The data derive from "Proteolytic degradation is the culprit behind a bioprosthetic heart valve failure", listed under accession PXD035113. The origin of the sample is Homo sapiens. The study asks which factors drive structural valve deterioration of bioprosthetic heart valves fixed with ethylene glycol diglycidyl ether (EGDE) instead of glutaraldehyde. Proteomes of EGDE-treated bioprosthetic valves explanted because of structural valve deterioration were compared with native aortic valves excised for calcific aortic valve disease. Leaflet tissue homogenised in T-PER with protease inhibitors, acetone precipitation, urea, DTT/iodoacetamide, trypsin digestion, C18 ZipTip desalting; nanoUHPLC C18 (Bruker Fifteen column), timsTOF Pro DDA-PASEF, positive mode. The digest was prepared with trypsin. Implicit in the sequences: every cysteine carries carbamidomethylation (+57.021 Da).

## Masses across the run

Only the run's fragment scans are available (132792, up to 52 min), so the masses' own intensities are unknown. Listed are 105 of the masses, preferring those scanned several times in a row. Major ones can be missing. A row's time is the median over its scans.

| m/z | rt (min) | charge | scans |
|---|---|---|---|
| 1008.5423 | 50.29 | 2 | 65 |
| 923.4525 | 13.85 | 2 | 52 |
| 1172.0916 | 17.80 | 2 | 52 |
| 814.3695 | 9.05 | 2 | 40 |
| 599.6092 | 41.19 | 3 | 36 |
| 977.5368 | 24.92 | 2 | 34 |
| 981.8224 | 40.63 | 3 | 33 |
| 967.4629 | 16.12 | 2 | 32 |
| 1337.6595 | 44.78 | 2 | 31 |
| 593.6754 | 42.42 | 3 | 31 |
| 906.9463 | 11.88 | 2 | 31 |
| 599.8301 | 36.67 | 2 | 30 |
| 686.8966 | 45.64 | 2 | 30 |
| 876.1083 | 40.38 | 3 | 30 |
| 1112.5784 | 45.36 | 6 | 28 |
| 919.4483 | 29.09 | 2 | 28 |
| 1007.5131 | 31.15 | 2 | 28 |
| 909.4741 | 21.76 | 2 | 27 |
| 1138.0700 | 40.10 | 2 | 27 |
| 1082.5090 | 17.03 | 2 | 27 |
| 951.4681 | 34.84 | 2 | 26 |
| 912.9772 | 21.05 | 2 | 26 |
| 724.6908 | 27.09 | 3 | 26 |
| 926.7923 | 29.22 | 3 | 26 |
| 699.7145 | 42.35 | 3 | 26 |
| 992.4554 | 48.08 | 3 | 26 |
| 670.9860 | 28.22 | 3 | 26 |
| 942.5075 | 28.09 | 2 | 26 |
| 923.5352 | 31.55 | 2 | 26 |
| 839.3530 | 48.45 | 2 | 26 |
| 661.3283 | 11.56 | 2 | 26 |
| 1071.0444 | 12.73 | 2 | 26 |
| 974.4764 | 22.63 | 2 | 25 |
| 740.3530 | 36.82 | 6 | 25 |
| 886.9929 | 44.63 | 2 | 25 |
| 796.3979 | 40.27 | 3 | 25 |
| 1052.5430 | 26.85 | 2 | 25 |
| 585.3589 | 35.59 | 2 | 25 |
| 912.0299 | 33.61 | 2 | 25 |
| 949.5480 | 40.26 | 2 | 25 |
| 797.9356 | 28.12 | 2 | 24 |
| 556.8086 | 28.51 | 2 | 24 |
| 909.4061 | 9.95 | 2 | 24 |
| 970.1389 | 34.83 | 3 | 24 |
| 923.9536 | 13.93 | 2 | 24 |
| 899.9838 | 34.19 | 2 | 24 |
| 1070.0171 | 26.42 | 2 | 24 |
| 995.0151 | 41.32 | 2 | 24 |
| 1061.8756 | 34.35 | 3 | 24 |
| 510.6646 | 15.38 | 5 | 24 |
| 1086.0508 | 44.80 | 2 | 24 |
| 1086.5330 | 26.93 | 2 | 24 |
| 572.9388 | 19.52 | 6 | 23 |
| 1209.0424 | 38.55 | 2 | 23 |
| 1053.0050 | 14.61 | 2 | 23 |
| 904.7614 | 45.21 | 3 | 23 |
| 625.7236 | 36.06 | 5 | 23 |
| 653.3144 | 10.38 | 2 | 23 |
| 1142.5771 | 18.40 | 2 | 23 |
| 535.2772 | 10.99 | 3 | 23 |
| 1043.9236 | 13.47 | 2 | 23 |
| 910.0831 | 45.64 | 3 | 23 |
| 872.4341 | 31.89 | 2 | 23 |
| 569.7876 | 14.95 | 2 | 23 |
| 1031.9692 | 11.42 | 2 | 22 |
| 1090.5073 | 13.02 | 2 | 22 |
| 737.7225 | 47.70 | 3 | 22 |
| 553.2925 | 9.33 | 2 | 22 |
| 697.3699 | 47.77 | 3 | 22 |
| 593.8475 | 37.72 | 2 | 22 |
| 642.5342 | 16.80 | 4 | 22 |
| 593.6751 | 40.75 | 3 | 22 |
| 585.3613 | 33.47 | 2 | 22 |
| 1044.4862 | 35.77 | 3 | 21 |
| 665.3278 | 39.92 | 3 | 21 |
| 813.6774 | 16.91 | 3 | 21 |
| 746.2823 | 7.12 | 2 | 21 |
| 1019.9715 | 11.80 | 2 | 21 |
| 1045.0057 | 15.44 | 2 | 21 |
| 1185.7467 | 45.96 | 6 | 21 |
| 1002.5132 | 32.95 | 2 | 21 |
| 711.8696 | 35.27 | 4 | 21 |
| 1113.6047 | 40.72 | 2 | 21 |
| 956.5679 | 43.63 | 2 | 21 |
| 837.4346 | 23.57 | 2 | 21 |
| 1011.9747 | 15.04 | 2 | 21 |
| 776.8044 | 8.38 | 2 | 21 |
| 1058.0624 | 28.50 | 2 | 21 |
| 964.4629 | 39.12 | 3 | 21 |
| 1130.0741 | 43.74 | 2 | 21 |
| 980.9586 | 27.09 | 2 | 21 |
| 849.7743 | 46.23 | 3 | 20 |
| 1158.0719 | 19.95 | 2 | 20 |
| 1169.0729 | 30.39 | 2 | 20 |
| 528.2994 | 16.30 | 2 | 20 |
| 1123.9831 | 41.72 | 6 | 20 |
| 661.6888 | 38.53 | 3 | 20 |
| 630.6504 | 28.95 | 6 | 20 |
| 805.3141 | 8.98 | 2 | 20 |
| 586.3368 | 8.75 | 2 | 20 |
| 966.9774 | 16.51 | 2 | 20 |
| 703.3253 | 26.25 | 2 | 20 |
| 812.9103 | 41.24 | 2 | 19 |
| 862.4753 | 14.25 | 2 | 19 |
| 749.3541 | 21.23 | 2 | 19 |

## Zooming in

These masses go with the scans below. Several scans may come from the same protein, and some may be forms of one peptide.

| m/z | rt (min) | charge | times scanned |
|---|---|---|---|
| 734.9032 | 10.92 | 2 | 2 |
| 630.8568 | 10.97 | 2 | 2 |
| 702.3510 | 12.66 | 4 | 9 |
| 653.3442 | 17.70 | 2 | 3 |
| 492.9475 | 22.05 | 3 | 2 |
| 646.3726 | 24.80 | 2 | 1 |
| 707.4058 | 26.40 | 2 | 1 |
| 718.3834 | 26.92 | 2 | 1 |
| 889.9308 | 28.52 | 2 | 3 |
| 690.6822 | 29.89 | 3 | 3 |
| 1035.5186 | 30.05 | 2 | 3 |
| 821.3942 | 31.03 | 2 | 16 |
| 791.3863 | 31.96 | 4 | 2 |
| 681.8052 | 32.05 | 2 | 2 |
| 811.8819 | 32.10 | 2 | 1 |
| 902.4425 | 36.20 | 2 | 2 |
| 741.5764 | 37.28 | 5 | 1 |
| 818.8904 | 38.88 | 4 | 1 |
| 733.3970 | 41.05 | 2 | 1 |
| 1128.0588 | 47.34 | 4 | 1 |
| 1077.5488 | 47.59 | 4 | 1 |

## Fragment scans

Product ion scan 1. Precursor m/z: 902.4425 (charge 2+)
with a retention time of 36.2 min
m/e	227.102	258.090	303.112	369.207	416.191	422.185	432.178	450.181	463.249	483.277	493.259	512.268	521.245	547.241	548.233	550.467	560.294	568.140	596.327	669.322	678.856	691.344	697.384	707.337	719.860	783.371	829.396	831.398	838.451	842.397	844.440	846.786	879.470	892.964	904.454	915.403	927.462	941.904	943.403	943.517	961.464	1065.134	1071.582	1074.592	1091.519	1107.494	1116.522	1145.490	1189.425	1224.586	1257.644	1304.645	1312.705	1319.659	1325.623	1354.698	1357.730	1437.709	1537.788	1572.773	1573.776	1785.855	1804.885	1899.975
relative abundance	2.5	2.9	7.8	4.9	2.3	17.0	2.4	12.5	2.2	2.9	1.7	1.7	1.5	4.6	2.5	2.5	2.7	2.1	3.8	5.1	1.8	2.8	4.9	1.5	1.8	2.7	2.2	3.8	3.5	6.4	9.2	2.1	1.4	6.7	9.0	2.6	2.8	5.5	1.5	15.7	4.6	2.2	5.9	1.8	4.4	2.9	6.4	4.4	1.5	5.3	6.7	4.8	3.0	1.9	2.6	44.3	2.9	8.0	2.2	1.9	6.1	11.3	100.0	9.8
Candidate sequences:
1) MGNFPWQVFTNIHGR, 0.99
Source protein: Complement C1r subcomponent (C1R, P00736)
Annotation: 303.11 (b3) | 416.19 (int GNFP) | 422.19 (a4) | 432.18 (b4-H2O) | 450.18 (b4) | 463.25 (y8-H2O^2+) | 547.24 (b5) | 596.33 (y5) | 697.38 (y6) | 844.44 (y7) | 943.40 (b8-NH3) | 943.52 (y8) | 1071.58 (y9) | 1107.49 (b9) | 1257.64 (y10) | 1354.70 (y11) | 1572.77 (b13)

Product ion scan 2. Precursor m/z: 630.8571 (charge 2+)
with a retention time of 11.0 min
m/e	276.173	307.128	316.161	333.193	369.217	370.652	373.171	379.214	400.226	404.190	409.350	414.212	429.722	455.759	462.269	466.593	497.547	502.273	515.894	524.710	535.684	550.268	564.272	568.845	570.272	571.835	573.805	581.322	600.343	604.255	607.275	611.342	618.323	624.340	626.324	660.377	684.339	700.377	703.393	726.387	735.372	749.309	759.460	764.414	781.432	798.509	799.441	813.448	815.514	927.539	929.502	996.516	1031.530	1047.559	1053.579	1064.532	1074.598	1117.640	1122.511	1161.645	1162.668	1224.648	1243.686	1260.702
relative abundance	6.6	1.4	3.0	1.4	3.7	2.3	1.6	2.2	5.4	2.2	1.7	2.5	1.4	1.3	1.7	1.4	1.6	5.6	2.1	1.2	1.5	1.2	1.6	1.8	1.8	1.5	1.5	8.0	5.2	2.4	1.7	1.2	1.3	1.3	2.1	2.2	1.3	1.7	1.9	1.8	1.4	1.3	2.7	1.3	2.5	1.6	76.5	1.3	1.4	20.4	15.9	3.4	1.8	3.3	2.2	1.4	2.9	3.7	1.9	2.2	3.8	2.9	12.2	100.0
Candidate sequences:
1) VSFKPTVAQQR, 0.99
Source protein: Inter-alpha-trypsin inhibitor heavy chain H2 (ITIH2, P19823)
Annotation: 316.16 (b3-H2O) | 400.23 (y7^2+) | 414.21 (y3-NH3) | 455.76 (y8-NH3^2+) | 462.27 (b4) | 502.27 (y4) | 581.32 (y10^2+) | 660.38 (b6) | 781.43 (y7-H2O) | 799.44 (y7) | 813.45 (b8-NH3) | 927.54 (y8) | 1074.60 (y9) | 1161.65 (y10) | 1260.70 (parent)

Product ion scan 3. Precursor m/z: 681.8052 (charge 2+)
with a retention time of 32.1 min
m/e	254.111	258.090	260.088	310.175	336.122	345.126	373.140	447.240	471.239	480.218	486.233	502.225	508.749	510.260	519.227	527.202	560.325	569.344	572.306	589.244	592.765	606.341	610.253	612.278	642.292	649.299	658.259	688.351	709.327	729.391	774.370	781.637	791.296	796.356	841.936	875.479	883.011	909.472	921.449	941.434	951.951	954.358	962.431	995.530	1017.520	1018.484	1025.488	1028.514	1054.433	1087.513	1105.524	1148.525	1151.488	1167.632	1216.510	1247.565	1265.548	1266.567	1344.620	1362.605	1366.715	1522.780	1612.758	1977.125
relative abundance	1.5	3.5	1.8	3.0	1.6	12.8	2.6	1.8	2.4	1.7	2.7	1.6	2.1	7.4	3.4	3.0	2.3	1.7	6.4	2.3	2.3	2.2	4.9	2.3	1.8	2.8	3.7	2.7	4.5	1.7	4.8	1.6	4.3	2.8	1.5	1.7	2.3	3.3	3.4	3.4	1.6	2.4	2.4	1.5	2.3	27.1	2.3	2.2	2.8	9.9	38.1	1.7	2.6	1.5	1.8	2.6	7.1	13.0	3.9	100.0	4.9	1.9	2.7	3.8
Candidate sequences:
1) PCSPFSDYVYK, 0.99
Source protein: Dihydropyrimidinase-related protein 3 (DPYSL3, Q14195)
Annotation: 258.09 (b2) | 310.18 (y2) | 345.13 (b3) | 572.31 (y4) | 589.24 (b5) | 610.25 (int PFSDY) | 658.26 (b6-H2O) | 774.37 (y6) | 791.30 (b7) | 921.45 (y7) | 954.36 (b8) | 1018.48 (y8) | 1087.51 (y9-H2O) | 1105.52 (y9) | 1216.51 (b10) | 1247.57 (y10-H2O) | 1265.55 (y10) | 1362.61 (parent)

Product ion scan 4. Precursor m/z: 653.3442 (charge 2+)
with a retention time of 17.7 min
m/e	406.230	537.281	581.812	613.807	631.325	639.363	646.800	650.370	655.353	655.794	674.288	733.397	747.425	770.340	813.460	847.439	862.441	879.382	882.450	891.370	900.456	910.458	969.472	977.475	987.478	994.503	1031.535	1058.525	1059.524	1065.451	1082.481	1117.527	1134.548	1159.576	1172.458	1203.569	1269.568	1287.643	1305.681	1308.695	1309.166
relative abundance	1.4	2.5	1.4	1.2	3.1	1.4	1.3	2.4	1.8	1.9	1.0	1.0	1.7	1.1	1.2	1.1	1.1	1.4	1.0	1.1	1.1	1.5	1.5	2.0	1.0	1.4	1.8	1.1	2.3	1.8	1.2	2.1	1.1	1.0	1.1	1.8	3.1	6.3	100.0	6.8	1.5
Candidate sequences:
1) TWRN(+0.98)DLISATK, 0.90
Source protein: Inter-alpha-trypsin inhibitor heavy chain H2 (ITIH2, P19823)
Annotation: 406.23 (y4) | 674.29 (b5) | 747.43 (y7) | 770.34 (b6-NH3) | 862.44 (y8) | 882.45 (b7-H2O) | 900.46 (b7) | 969.47 (b8-H2O) | 987.48 (b8) | 1058.53 (b9) | 1159.58 (b10) | 1305.68 (parent)

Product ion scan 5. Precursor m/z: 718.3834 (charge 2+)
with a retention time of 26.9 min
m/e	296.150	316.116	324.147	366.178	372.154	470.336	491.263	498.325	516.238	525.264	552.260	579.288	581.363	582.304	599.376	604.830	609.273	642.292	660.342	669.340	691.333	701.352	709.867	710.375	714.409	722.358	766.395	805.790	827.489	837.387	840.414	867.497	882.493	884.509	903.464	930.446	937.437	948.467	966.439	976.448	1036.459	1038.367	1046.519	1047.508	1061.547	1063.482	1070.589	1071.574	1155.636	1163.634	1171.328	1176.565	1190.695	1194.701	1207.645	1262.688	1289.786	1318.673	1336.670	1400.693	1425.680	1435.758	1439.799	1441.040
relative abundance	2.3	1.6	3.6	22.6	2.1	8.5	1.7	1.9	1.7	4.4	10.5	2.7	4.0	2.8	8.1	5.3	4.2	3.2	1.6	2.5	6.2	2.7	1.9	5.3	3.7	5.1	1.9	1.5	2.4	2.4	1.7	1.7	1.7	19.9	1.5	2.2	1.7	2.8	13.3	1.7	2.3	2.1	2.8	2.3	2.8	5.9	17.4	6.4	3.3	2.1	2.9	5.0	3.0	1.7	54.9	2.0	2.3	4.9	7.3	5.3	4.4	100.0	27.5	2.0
Candidate sequences:
1) VEHWGLDEPLLK, 0.99
Source protein: HLA class II histocompatibility antigen, DR alpha chain (HLA-DRA, P01903) (or a close relative)
Annotation: 296.15 (int HW-CO) | 324.15 (int HW) | 366.18 (b3) | 470.34 (y4) | 552.26 (b4) | 581.36 (y5-H2O) | 599.38 (y5) | 609.27 (b5) | 660.34 (y11-NH3^2+) | 709.87 (parent-NH3^2+) | 714.41 (y6) | 722.36 (b6) | 827.49 (y7) | 837.39 (b7) | 867.50 (y8-NH3) | 884.51 (y8) | 966.44 (b8) | 1063.48 (b9) | 1070.59 (y9) | 1176.57 (b10) | 1207.65 (y10) | 1318.67 (y11-H2O) | 1336.67 (y11) | 1435.76 (parent)

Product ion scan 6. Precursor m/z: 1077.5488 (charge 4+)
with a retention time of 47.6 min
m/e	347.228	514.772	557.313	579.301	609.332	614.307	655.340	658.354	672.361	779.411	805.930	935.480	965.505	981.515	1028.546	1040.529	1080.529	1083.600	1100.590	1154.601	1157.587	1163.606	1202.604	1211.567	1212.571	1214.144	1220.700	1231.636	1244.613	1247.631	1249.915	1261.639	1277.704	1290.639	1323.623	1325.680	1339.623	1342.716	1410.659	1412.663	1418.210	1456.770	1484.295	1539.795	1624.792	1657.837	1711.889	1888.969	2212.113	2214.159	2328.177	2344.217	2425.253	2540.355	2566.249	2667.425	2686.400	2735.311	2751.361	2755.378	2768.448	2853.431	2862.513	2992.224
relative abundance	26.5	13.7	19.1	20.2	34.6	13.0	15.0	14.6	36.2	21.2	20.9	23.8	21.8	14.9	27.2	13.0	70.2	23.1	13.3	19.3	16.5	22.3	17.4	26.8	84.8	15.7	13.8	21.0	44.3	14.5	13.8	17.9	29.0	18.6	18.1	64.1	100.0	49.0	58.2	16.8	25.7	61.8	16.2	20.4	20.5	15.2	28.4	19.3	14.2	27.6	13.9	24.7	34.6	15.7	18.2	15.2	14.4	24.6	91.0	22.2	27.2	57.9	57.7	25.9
Candidate sequences: no confident match

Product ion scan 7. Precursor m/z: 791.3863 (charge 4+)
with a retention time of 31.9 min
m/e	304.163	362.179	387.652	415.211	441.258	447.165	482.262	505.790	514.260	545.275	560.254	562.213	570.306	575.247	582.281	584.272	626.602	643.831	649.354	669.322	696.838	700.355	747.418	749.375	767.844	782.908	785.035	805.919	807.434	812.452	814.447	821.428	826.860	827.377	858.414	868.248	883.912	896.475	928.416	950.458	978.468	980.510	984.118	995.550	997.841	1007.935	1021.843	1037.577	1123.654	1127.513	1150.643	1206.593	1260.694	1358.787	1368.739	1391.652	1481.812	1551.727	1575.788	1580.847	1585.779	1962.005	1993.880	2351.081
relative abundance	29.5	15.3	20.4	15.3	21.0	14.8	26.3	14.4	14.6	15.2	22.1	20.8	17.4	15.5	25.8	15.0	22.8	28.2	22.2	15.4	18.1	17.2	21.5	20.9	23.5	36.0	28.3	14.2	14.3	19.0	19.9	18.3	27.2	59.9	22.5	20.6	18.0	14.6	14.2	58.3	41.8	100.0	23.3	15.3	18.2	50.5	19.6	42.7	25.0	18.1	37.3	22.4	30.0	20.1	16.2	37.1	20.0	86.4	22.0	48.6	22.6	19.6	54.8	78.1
Candidate sequences:
1) VLEDNKLPGAICSLTCGGADIGTAMAKDER, 0.90
Source protein: Alpha-aminoadipic semialdehyde dehydrogenase (ALDH7A1, P49419)
Annotation: 304.16 (y2) | 749.38 (y6) | 767.84 (y15-NH3^2+) | 812.45 (b7) | 826.86 (y16^2+) | 978.47 (y9) | 984.12 (y28^3+) | 1021.84 (y29^3+) | 1037.58 (b10) | 1127.51 (y22^2+) | 1150.64 (b11) | 1206.59 (y11) | 1391.65 (y14) | 2351.08 (y23)

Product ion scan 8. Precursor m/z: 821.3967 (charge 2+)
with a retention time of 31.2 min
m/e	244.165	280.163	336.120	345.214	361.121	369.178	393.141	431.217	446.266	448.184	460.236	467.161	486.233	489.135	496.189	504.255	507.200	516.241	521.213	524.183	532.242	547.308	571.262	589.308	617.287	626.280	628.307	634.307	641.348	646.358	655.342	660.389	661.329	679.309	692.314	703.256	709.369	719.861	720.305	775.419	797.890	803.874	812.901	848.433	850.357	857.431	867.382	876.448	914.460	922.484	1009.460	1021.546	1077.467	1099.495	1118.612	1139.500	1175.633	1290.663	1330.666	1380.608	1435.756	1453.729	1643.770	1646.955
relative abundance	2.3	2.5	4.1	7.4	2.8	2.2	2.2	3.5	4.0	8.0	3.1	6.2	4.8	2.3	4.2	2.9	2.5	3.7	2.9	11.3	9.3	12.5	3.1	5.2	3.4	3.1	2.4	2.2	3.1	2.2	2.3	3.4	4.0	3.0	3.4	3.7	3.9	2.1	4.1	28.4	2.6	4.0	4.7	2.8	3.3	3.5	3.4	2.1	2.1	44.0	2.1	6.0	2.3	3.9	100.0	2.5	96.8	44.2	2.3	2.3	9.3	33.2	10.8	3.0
Candidate sequences:
1) GMYDGPVFDLTTTPK, 0.99
Source protein: Dihydropyrimidinase-related protein 3 (DPYSL3, Q14195)
Annotation: 244.17 (y2) | 336.12 (int YDG) | 345.21 (y3) | 369.18 (int DGPV) | 431.22 (int DLTT) | 446.27 (y4) | 467.16 (b4) | 496.19 (a5) | 524.18 (b5) | 547.31 (y5) | 660.39 (y6) | 720.31 (b7) | 775.42 (y7) | 867.38 (b8) | 922.48 (y8) | 1021.55 (y9) | 1077.47 (b10-H2O) | 1118.61 (y10) | 1175.63 (y11) | 1290.66 (y12) | 1380.61 (b13-H2O) | 1453.73 (y13)

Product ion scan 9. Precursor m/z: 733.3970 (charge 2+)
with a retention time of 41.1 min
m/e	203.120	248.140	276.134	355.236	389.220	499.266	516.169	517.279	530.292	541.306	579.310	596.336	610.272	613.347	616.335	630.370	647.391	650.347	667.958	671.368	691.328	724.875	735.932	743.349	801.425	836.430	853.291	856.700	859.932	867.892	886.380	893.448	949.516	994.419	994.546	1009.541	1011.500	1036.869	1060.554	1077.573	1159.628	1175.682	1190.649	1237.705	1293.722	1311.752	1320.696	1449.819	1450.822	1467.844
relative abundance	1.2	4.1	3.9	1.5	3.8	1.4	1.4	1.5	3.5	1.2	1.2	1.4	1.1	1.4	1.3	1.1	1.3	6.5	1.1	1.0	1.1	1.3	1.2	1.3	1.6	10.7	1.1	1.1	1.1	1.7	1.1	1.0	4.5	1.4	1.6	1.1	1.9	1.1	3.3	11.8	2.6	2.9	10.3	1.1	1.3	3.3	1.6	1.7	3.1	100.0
Candidate sequences:
1) KM(+15.99)ISTWTAVWVK, 0.60
Source protein: Serine incorporator 2 (SERINC2, Q96SA4), if the peptide is right
Annotation: 248.14 (a2) | 276.13 (b2) | 389.22 (b3) | 530.29 (y9-H2O^2+) | 724.88 (parent-NH3^2+) | 1060.55 (y9-NH3) | 1077.57 (y9) | 1190.65 (y10)

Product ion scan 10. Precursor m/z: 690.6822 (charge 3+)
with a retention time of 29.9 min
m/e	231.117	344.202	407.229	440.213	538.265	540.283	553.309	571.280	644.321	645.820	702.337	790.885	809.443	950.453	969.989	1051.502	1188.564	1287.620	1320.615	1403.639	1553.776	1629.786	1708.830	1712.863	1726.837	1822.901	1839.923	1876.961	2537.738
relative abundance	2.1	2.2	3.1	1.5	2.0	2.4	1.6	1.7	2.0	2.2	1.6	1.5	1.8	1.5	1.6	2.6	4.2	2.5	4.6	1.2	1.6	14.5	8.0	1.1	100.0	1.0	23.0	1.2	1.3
Candidate sequences:
1) MVIPGGIDVHTHFQMPYK, 0.99
Source protein: Dihydropyrimidinase-related protein 3 (DPYSL3, Q14195)
Annotation: 231.12 (b2) | 344.20 (b3) | 407.23 (y3) | 440.21 (int PGGID) | 538.27 (y4) | 644.32 (y10^2+) | 950.45 (y7) | 969.99 (y17^2+) | 1051.50 (y8) | 1188.56 (y9) | 1287.62 (y10) | 1629.79 (y14) | 1708.83 (y15-H2O) | 1726.84 (y15) | 1822.90 (y16-NH3) | 1839.92 (y16)

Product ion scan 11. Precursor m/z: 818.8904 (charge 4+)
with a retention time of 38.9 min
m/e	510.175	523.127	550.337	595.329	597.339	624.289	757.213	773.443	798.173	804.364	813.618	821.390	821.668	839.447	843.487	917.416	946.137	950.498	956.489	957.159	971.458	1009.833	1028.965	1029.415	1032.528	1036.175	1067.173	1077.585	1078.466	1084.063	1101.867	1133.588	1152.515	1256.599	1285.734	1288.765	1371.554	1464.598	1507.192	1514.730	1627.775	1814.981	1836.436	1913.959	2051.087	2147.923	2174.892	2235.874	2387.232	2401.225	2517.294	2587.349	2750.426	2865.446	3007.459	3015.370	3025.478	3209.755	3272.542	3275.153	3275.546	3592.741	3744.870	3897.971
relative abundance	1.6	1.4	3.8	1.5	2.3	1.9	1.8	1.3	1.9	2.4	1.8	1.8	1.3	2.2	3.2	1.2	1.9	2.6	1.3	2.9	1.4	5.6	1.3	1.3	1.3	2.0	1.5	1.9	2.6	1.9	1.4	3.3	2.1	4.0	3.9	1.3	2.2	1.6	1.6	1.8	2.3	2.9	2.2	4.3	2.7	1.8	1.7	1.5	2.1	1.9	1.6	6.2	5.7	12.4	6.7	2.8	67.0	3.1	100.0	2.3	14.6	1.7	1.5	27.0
Candidate sequences:
1) SCCDYALHVDITHWNDSVKQEVQNLIK, 0.90
Source protein: Dihydropyrimidinase-related protein 3 (DPYSL3, Q14195)
Annotation: 523.13 (b4) | 550.34 (y9^2+) | 757.21 (b6) | 839.45 (y21^3+) | 843.49 (y7) | 1029.42 (b17-NH3^2+) | 1078.47 (b18-H2O^2+) | 1084.06 (y18^2+) | 1133.59 (y19^2+) | 1285.73 (y11) | 1507.19 (b25^2+) | 2587.35 (y22) | 2750.43 (y23) | 2865.45 (y24) | 3007.46 (y25-H2O) | 3025.48 (y25) | 3272.54 (parent)

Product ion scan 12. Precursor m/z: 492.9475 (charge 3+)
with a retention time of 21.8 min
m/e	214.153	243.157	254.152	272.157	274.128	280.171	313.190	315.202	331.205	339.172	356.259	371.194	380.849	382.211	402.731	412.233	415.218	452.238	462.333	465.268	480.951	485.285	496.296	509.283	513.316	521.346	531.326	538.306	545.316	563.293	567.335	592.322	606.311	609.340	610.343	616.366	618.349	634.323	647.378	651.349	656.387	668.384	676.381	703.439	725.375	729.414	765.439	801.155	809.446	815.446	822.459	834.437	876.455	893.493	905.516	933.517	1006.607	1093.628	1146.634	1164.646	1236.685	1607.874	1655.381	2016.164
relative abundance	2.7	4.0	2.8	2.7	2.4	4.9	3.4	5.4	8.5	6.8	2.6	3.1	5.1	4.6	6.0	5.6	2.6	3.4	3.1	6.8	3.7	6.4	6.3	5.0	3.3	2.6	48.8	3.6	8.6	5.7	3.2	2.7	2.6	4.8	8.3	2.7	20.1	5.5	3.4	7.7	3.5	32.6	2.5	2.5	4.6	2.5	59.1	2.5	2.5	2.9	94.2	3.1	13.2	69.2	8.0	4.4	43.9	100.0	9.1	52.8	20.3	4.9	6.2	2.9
Candidate sequences:
1) AGLAASLAGPHSIVGR, 0.99
Source protein: Extracellular superoxide dismutase [Cu-Zn] (SOD3, P08294)
Annotation: 214.15 (a3) | 313.19 (b4) | 331.21 (y3) | 402.73 (y8-H2O^2+) | 513.32 (y5-H2O) | 531.33 (y5) | 538.31 (y11-H2O^2+) | 609.34 (y13-H2O^2+) | 618.35 (y13^2+) | 651.35 (y6-NH3) | 668.38 (y6) | 765.44 (y7) | 809.45 (b10) | 822.46 (y8) | 876.46 (y9-NH3) | 893.49 (y9) | 1093.63 (y11) | 1146.63 (b13) | 1164.65 (y12)

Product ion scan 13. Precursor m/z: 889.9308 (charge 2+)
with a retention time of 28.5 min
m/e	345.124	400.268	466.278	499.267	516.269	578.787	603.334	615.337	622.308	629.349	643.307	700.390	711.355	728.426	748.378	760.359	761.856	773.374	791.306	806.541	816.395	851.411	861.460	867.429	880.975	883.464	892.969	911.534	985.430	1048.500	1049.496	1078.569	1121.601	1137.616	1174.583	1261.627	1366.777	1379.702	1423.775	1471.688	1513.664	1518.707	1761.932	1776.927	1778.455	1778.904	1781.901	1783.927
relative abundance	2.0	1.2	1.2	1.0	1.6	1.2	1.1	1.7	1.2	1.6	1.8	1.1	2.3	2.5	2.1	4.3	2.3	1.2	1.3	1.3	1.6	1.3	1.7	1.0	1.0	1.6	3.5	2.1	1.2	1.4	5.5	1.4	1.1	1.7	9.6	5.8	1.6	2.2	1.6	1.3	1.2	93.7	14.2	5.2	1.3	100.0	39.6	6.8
Candidate sequences:
1) FIPCSPFSDYVYKR, 0.90
Source protein: Dihydropyrimidinase-related protein 3 (DPYSL3, Q14195)
Annotation: 345.12 (int PCS) | 466.28 (y3) | 578.79 (y9-H2O^2+) | 622.31 (y10-H2O^2+) | 816.40 (y13^2+) | 1174.58 (y9) | 1261.63 (y10) | 1518.71 (y12)

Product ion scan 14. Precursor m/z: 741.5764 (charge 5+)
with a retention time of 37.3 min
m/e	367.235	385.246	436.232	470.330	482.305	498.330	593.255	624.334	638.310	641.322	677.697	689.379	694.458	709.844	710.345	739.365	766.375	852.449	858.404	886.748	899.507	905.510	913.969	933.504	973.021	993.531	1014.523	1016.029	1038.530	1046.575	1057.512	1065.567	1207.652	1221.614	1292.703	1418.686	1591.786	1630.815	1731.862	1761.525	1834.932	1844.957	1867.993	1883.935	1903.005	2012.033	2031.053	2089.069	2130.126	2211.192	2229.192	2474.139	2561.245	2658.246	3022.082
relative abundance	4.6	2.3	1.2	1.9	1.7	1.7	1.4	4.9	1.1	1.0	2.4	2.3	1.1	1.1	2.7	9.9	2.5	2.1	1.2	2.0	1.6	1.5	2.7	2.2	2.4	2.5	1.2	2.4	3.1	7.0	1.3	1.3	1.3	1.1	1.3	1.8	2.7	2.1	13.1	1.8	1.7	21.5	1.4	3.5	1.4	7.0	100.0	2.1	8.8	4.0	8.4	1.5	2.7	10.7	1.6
Candidate sequences:
1) KFHYLPFLPSTEDVYDCRVEHWGLDEPLLK, 0.90
Source protein: HLA class II histocompatibility antigen, DR alpha chain (HLA-DRA, P01903)
Annotation: 470.33 (y4) | 689.38 (b5) | 710.35 (y17^3+) | 886.75 (y22^3+) | 933.50 (b7) | 1046.58 (b8) | 1207.65 (y10) | 2474.14 (y20) | 2561.25 (y21) | 2658.25 (y22)

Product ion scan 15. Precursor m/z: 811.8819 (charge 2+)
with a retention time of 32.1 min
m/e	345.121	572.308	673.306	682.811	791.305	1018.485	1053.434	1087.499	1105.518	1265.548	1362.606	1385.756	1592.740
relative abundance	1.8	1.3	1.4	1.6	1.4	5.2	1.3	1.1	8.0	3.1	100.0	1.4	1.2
Compared with scan 13, the neutral mass is about 156.10 Da lighter. Moved by the same mass: that scan's y9 to 1018.49 (y8 here), y10 to 1105.52 (y9 here), y12 to 1362.61 (y11 here).
Candidate sequences:
1) FIPCSPFSDYVYK, 0.90
Source protein: Dihydropyrimidinase-related protein 3 (DPYSL3, Q14195)
Annotation: 345.12 (int PCS) | 572.31 (y4) | 1018.49 (y8) | 1087.50 (y9-H2O) | 1105.52 (y9) | 1265.55 (y10) | 1362.61 (y11)

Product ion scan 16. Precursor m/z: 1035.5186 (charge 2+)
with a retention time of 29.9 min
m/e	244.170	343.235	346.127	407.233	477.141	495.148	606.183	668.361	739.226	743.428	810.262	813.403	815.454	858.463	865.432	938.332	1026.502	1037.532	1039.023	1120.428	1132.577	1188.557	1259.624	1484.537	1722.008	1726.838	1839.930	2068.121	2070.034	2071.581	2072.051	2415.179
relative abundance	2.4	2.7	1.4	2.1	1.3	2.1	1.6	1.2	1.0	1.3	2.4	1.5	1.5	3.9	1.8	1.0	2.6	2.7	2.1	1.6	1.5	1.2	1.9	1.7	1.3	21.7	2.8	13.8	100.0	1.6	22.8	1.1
Same neutral mass as scan 10, at another charge and at about the same time. Shared peaks include scan 10's y3, y9, y15 and y16.
Candidate sequences:
1) MVIPGGIDVHTHFQMPYK, 0.90
Source protein: Dihydropyrimidinase-related protein 3 (DPYSL3, Q14195)
Annotation: 407.23 (y3) | 813.40 (y6) | 1026.50 (parent-H2O^2+) | 1188.56 (y9) | 1726.84 (y15) | 1839.93 (y16) | 2070.03 (parent)

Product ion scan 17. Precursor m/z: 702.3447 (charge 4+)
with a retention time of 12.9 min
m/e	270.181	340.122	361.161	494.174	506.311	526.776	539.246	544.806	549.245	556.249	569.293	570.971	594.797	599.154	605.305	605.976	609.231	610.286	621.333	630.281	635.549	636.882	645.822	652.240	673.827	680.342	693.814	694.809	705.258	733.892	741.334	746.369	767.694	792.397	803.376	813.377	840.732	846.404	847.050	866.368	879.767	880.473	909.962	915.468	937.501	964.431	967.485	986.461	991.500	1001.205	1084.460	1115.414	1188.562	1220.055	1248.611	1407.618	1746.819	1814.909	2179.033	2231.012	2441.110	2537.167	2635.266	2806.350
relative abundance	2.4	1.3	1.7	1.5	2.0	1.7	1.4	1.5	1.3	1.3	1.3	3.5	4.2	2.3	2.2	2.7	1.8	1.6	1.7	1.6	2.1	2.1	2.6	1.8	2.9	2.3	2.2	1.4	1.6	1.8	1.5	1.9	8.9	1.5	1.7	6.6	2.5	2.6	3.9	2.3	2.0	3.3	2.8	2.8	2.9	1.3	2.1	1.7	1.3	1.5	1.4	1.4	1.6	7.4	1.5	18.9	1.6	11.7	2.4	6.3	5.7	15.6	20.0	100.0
Candidate sequences: no confident match

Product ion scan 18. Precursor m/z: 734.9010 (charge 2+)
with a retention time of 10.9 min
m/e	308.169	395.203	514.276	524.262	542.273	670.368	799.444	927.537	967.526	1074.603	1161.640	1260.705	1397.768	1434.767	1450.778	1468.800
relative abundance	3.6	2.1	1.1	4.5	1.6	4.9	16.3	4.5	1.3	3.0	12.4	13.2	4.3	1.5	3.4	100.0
Against scan 2, the neutral mass is about 208.09 Da heavier. Shared peaks include that scan's y7, y8, y9 and y10. Shifted by that mass: that scan's b4 to 670.37 (b6 here).
Candidate sequences:
1) AHVSFKPTVAQQR, 0.90
Source protein: Inter-alpha-trypsin inhibitor heavy chain H2 (ITIH2, P19823)
Annotation: 308.17 (b3) | 395.20 (b4) | 514.28 (a5) | 524.26 (b5-H2O) | 542.27 (b5) | 670.37 (b6) | 799.44 (y7) | 927.54 (y8) | 967.53 (b9) | 1074.60 (y9) | 1161.64 (y10) | 1260.71 (y11) | 1397.77 (y12) | 1468.80 (parent)

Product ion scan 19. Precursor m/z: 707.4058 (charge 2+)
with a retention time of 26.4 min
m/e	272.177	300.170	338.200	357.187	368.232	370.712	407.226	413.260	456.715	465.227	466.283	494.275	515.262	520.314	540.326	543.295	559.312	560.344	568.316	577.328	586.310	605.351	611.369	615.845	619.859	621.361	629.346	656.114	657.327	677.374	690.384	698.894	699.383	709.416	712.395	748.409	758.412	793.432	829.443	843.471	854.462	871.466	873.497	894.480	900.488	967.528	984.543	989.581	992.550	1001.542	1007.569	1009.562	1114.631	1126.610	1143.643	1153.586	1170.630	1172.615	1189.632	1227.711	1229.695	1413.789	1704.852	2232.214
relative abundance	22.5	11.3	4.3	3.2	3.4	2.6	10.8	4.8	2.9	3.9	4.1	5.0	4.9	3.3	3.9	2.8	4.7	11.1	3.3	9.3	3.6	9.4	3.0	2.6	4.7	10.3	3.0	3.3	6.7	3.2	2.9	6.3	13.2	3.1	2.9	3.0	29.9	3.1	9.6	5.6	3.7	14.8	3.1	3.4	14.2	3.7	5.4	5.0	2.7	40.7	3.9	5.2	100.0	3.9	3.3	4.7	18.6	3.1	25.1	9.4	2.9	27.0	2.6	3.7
Candidate sequences:
1) WILTAAHTLYPK, 0.85
2) WILTAAHTIYPK, 0.05
The I/L forms fit the peaks equally well.
Source protein: Complement C1r subcomponent (C1R, P00736) (or a close relative)
Annotation for the first candidate: 272.18 (a2) | 300.17 (b2) | 370.71 (y6-H2O^2+) | 407.23 (y3) | 413.26 (b3) | 515.26 (int HTLY) | 520.31 (y4) | 605.35 (y11-H2O^2+) | 621.36 (y5) | 698.89 (parent-NH3^2+) | 758.41 (y6) | 793.43 (b7) | 829.44 (y7) | 894.48 (b8) | 900.49 (y8) | 1001.54 (y9) | 1007.57 (b9) | 1114.63 (y10) | 1170.63 (b10) | 1227.71 (y11) | 1413.79 (parent)

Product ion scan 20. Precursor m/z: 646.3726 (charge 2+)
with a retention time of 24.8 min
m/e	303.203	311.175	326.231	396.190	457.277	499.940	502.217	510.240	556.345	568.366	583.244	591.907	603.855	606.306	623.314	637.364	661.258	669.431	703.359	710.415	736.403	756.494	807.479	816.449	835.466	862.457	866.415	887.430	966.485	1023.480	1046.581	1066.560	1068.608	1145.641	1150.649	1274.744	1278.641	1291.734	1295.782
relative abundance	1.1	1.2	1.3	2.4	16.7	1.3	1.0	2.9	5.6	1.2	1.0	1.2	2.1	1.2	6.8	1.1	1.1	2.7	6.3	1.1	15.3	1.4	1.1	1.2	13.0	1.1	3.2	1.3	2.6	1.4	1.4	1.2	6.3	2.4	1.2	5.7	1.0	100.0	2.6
Candidate sequences: none found

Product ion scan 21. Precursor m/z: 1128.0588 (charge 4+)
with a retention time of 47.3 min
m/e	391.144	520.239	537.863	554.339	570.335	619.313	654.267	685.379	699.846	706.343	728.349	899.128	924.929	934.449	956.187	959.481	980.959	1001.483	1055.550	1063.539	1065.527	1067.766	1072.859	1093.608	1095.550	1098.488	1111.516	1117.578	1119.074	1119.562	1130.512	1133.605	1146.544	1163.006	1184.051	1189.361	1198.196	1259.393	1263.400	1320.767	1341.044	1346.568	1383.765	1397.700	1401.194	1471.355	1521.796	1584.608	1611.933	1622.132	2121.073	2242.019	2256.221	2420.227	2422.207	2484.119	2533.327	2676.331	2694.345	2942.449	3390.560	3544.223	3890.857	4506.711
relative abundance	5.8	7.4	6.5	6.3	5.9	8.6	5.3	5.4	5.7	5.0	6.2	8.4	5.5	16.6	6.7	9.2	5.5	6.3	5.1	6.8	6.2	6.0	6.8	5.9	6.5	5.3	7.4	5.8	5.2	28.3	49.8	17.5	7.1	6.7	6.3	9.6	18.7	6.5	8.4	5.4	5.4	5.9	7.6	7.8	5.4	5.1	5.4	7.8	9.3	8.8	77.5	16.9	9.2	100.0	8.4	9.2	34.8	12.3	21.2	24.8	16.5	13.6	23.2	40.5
Candidate sequences:
1) DLYQVSNTELYEIFTCLGELGAIAQVHAENGDIIAQEQTR, 0.60
Source protein: Dihydropyrimidinase-related protein 3 (DPYSL3, Q14195), if the peptide is right
Annotation: 520.24 (b4) | 619.31 (b5) | 706.34 (b6) | 1055.55 (y9-H2O) | 1117.58 (y21^2+) | 1146.54 (b10-NH3) | 1397.70 (y26^2+) | 2121.07 (y20) | 2420.23 (y23) | 2533.33 (y24) | 2676.33 (y25-NH3) | 3890.86 (y35)

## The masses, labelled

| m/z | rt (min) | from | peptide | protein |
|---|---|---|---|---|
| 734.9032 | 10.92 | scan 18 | AHVSFKPTVAQQR | ITIH2 |
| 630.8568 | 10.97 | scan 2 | VSFKPTVAQQR | ITIH2 |
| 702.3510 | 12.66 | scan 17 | not assigned | - |
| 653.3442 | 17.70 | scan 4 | TWRN(+0.98)DLISATK | ITIH2 |
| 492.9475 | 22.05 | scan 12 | AGLAASLAGPHSIVGR | SOD3 |
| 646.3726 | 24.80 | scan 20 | not assigned | - |
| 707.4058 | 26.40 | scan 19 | WILTAAHTLYPK | C1R (or a close relative) |
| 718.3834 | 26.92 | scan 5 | VEHWGLDEPLLK | HLA-DRA (or a close relative) |
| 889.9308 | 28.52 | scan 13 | FIPCSPFSDYVYKR | DPYSL3 |
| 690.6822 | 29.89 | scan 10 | MVIPGGIDVHTHFQMPYK | DPYSL3 |
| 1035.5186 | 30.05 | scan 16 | MVIPGGIDVHTHFQMPYK | DPYSL3 |
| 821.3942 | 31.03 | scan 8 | GMYDGPVFDLTTTPK | DPYSL3 |
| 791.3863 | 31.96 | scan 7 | VLEDNKLPGAICSLTCGGADIGTAMAKDER | ALDH7A1 |
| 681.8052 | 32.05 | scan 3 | PCSPFSDYVYK | DPYSL3 |
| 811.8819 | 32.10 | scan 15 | FIPCSPFSDYVYK | DPYSL3 |
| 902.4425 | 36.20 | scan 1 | MGNFPWQVFTNIHGR | C1R |
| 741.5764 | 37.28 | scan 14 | KFHYLPFLPSTEDVYDCRVEHWGLDEPLLK | HLA-DRA |
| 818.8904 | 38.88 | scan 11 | SCCDYALHVDITHWNDSVKQEVQNLIK | DPYSL3 |
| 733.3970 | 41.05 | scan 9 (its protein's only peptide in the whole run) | KM(+15.99)ISTWTAVWVK (uncertain) | SERINC2, if the peptide is right (rests on one peptide) |
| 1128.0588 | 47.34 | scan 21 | DLYQVSNTELYEIFTCLGELGAIAQVHAENGDIIAQEQTR (uncertain) | DPYSL3, if the peptide is right |
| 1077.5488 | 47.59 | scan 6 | not assigned | - |

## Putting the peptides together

- Scans 1 and 19: 2 peptides of Complement C1r subcomponent (C1R, P00736). These scans cover residues 472-486 and 496-507 of its 705 residues. 1 of the peptides could also come from a close relative.
- Scans 2, 4 and 18: 3 peptides of Inter-alpha-trypsin inhibitor heavy chain H2 (ITIH2, P19823). These scans cover residues 247-259 and 357-367 of its 946 residues.
- Scans 3, 8, 10, 11, 13, 15 and 16: 6 peptides of Dihydropyrimidinase-related protein 3 (DPYSL3, Q14195). These scans cover residues 64-81, 131-157, 468-481 and 497-511 of its 570 residues. Scan 21 may belong here too.
- Scans 5 and 14: 2 peptides of HLA class II histocompatibility antigen, DR alpha chain (HLA-DRA, P01903). These scans cover residues 172-201 of its 254 residues. 1 of the peptides could also come from a close relative.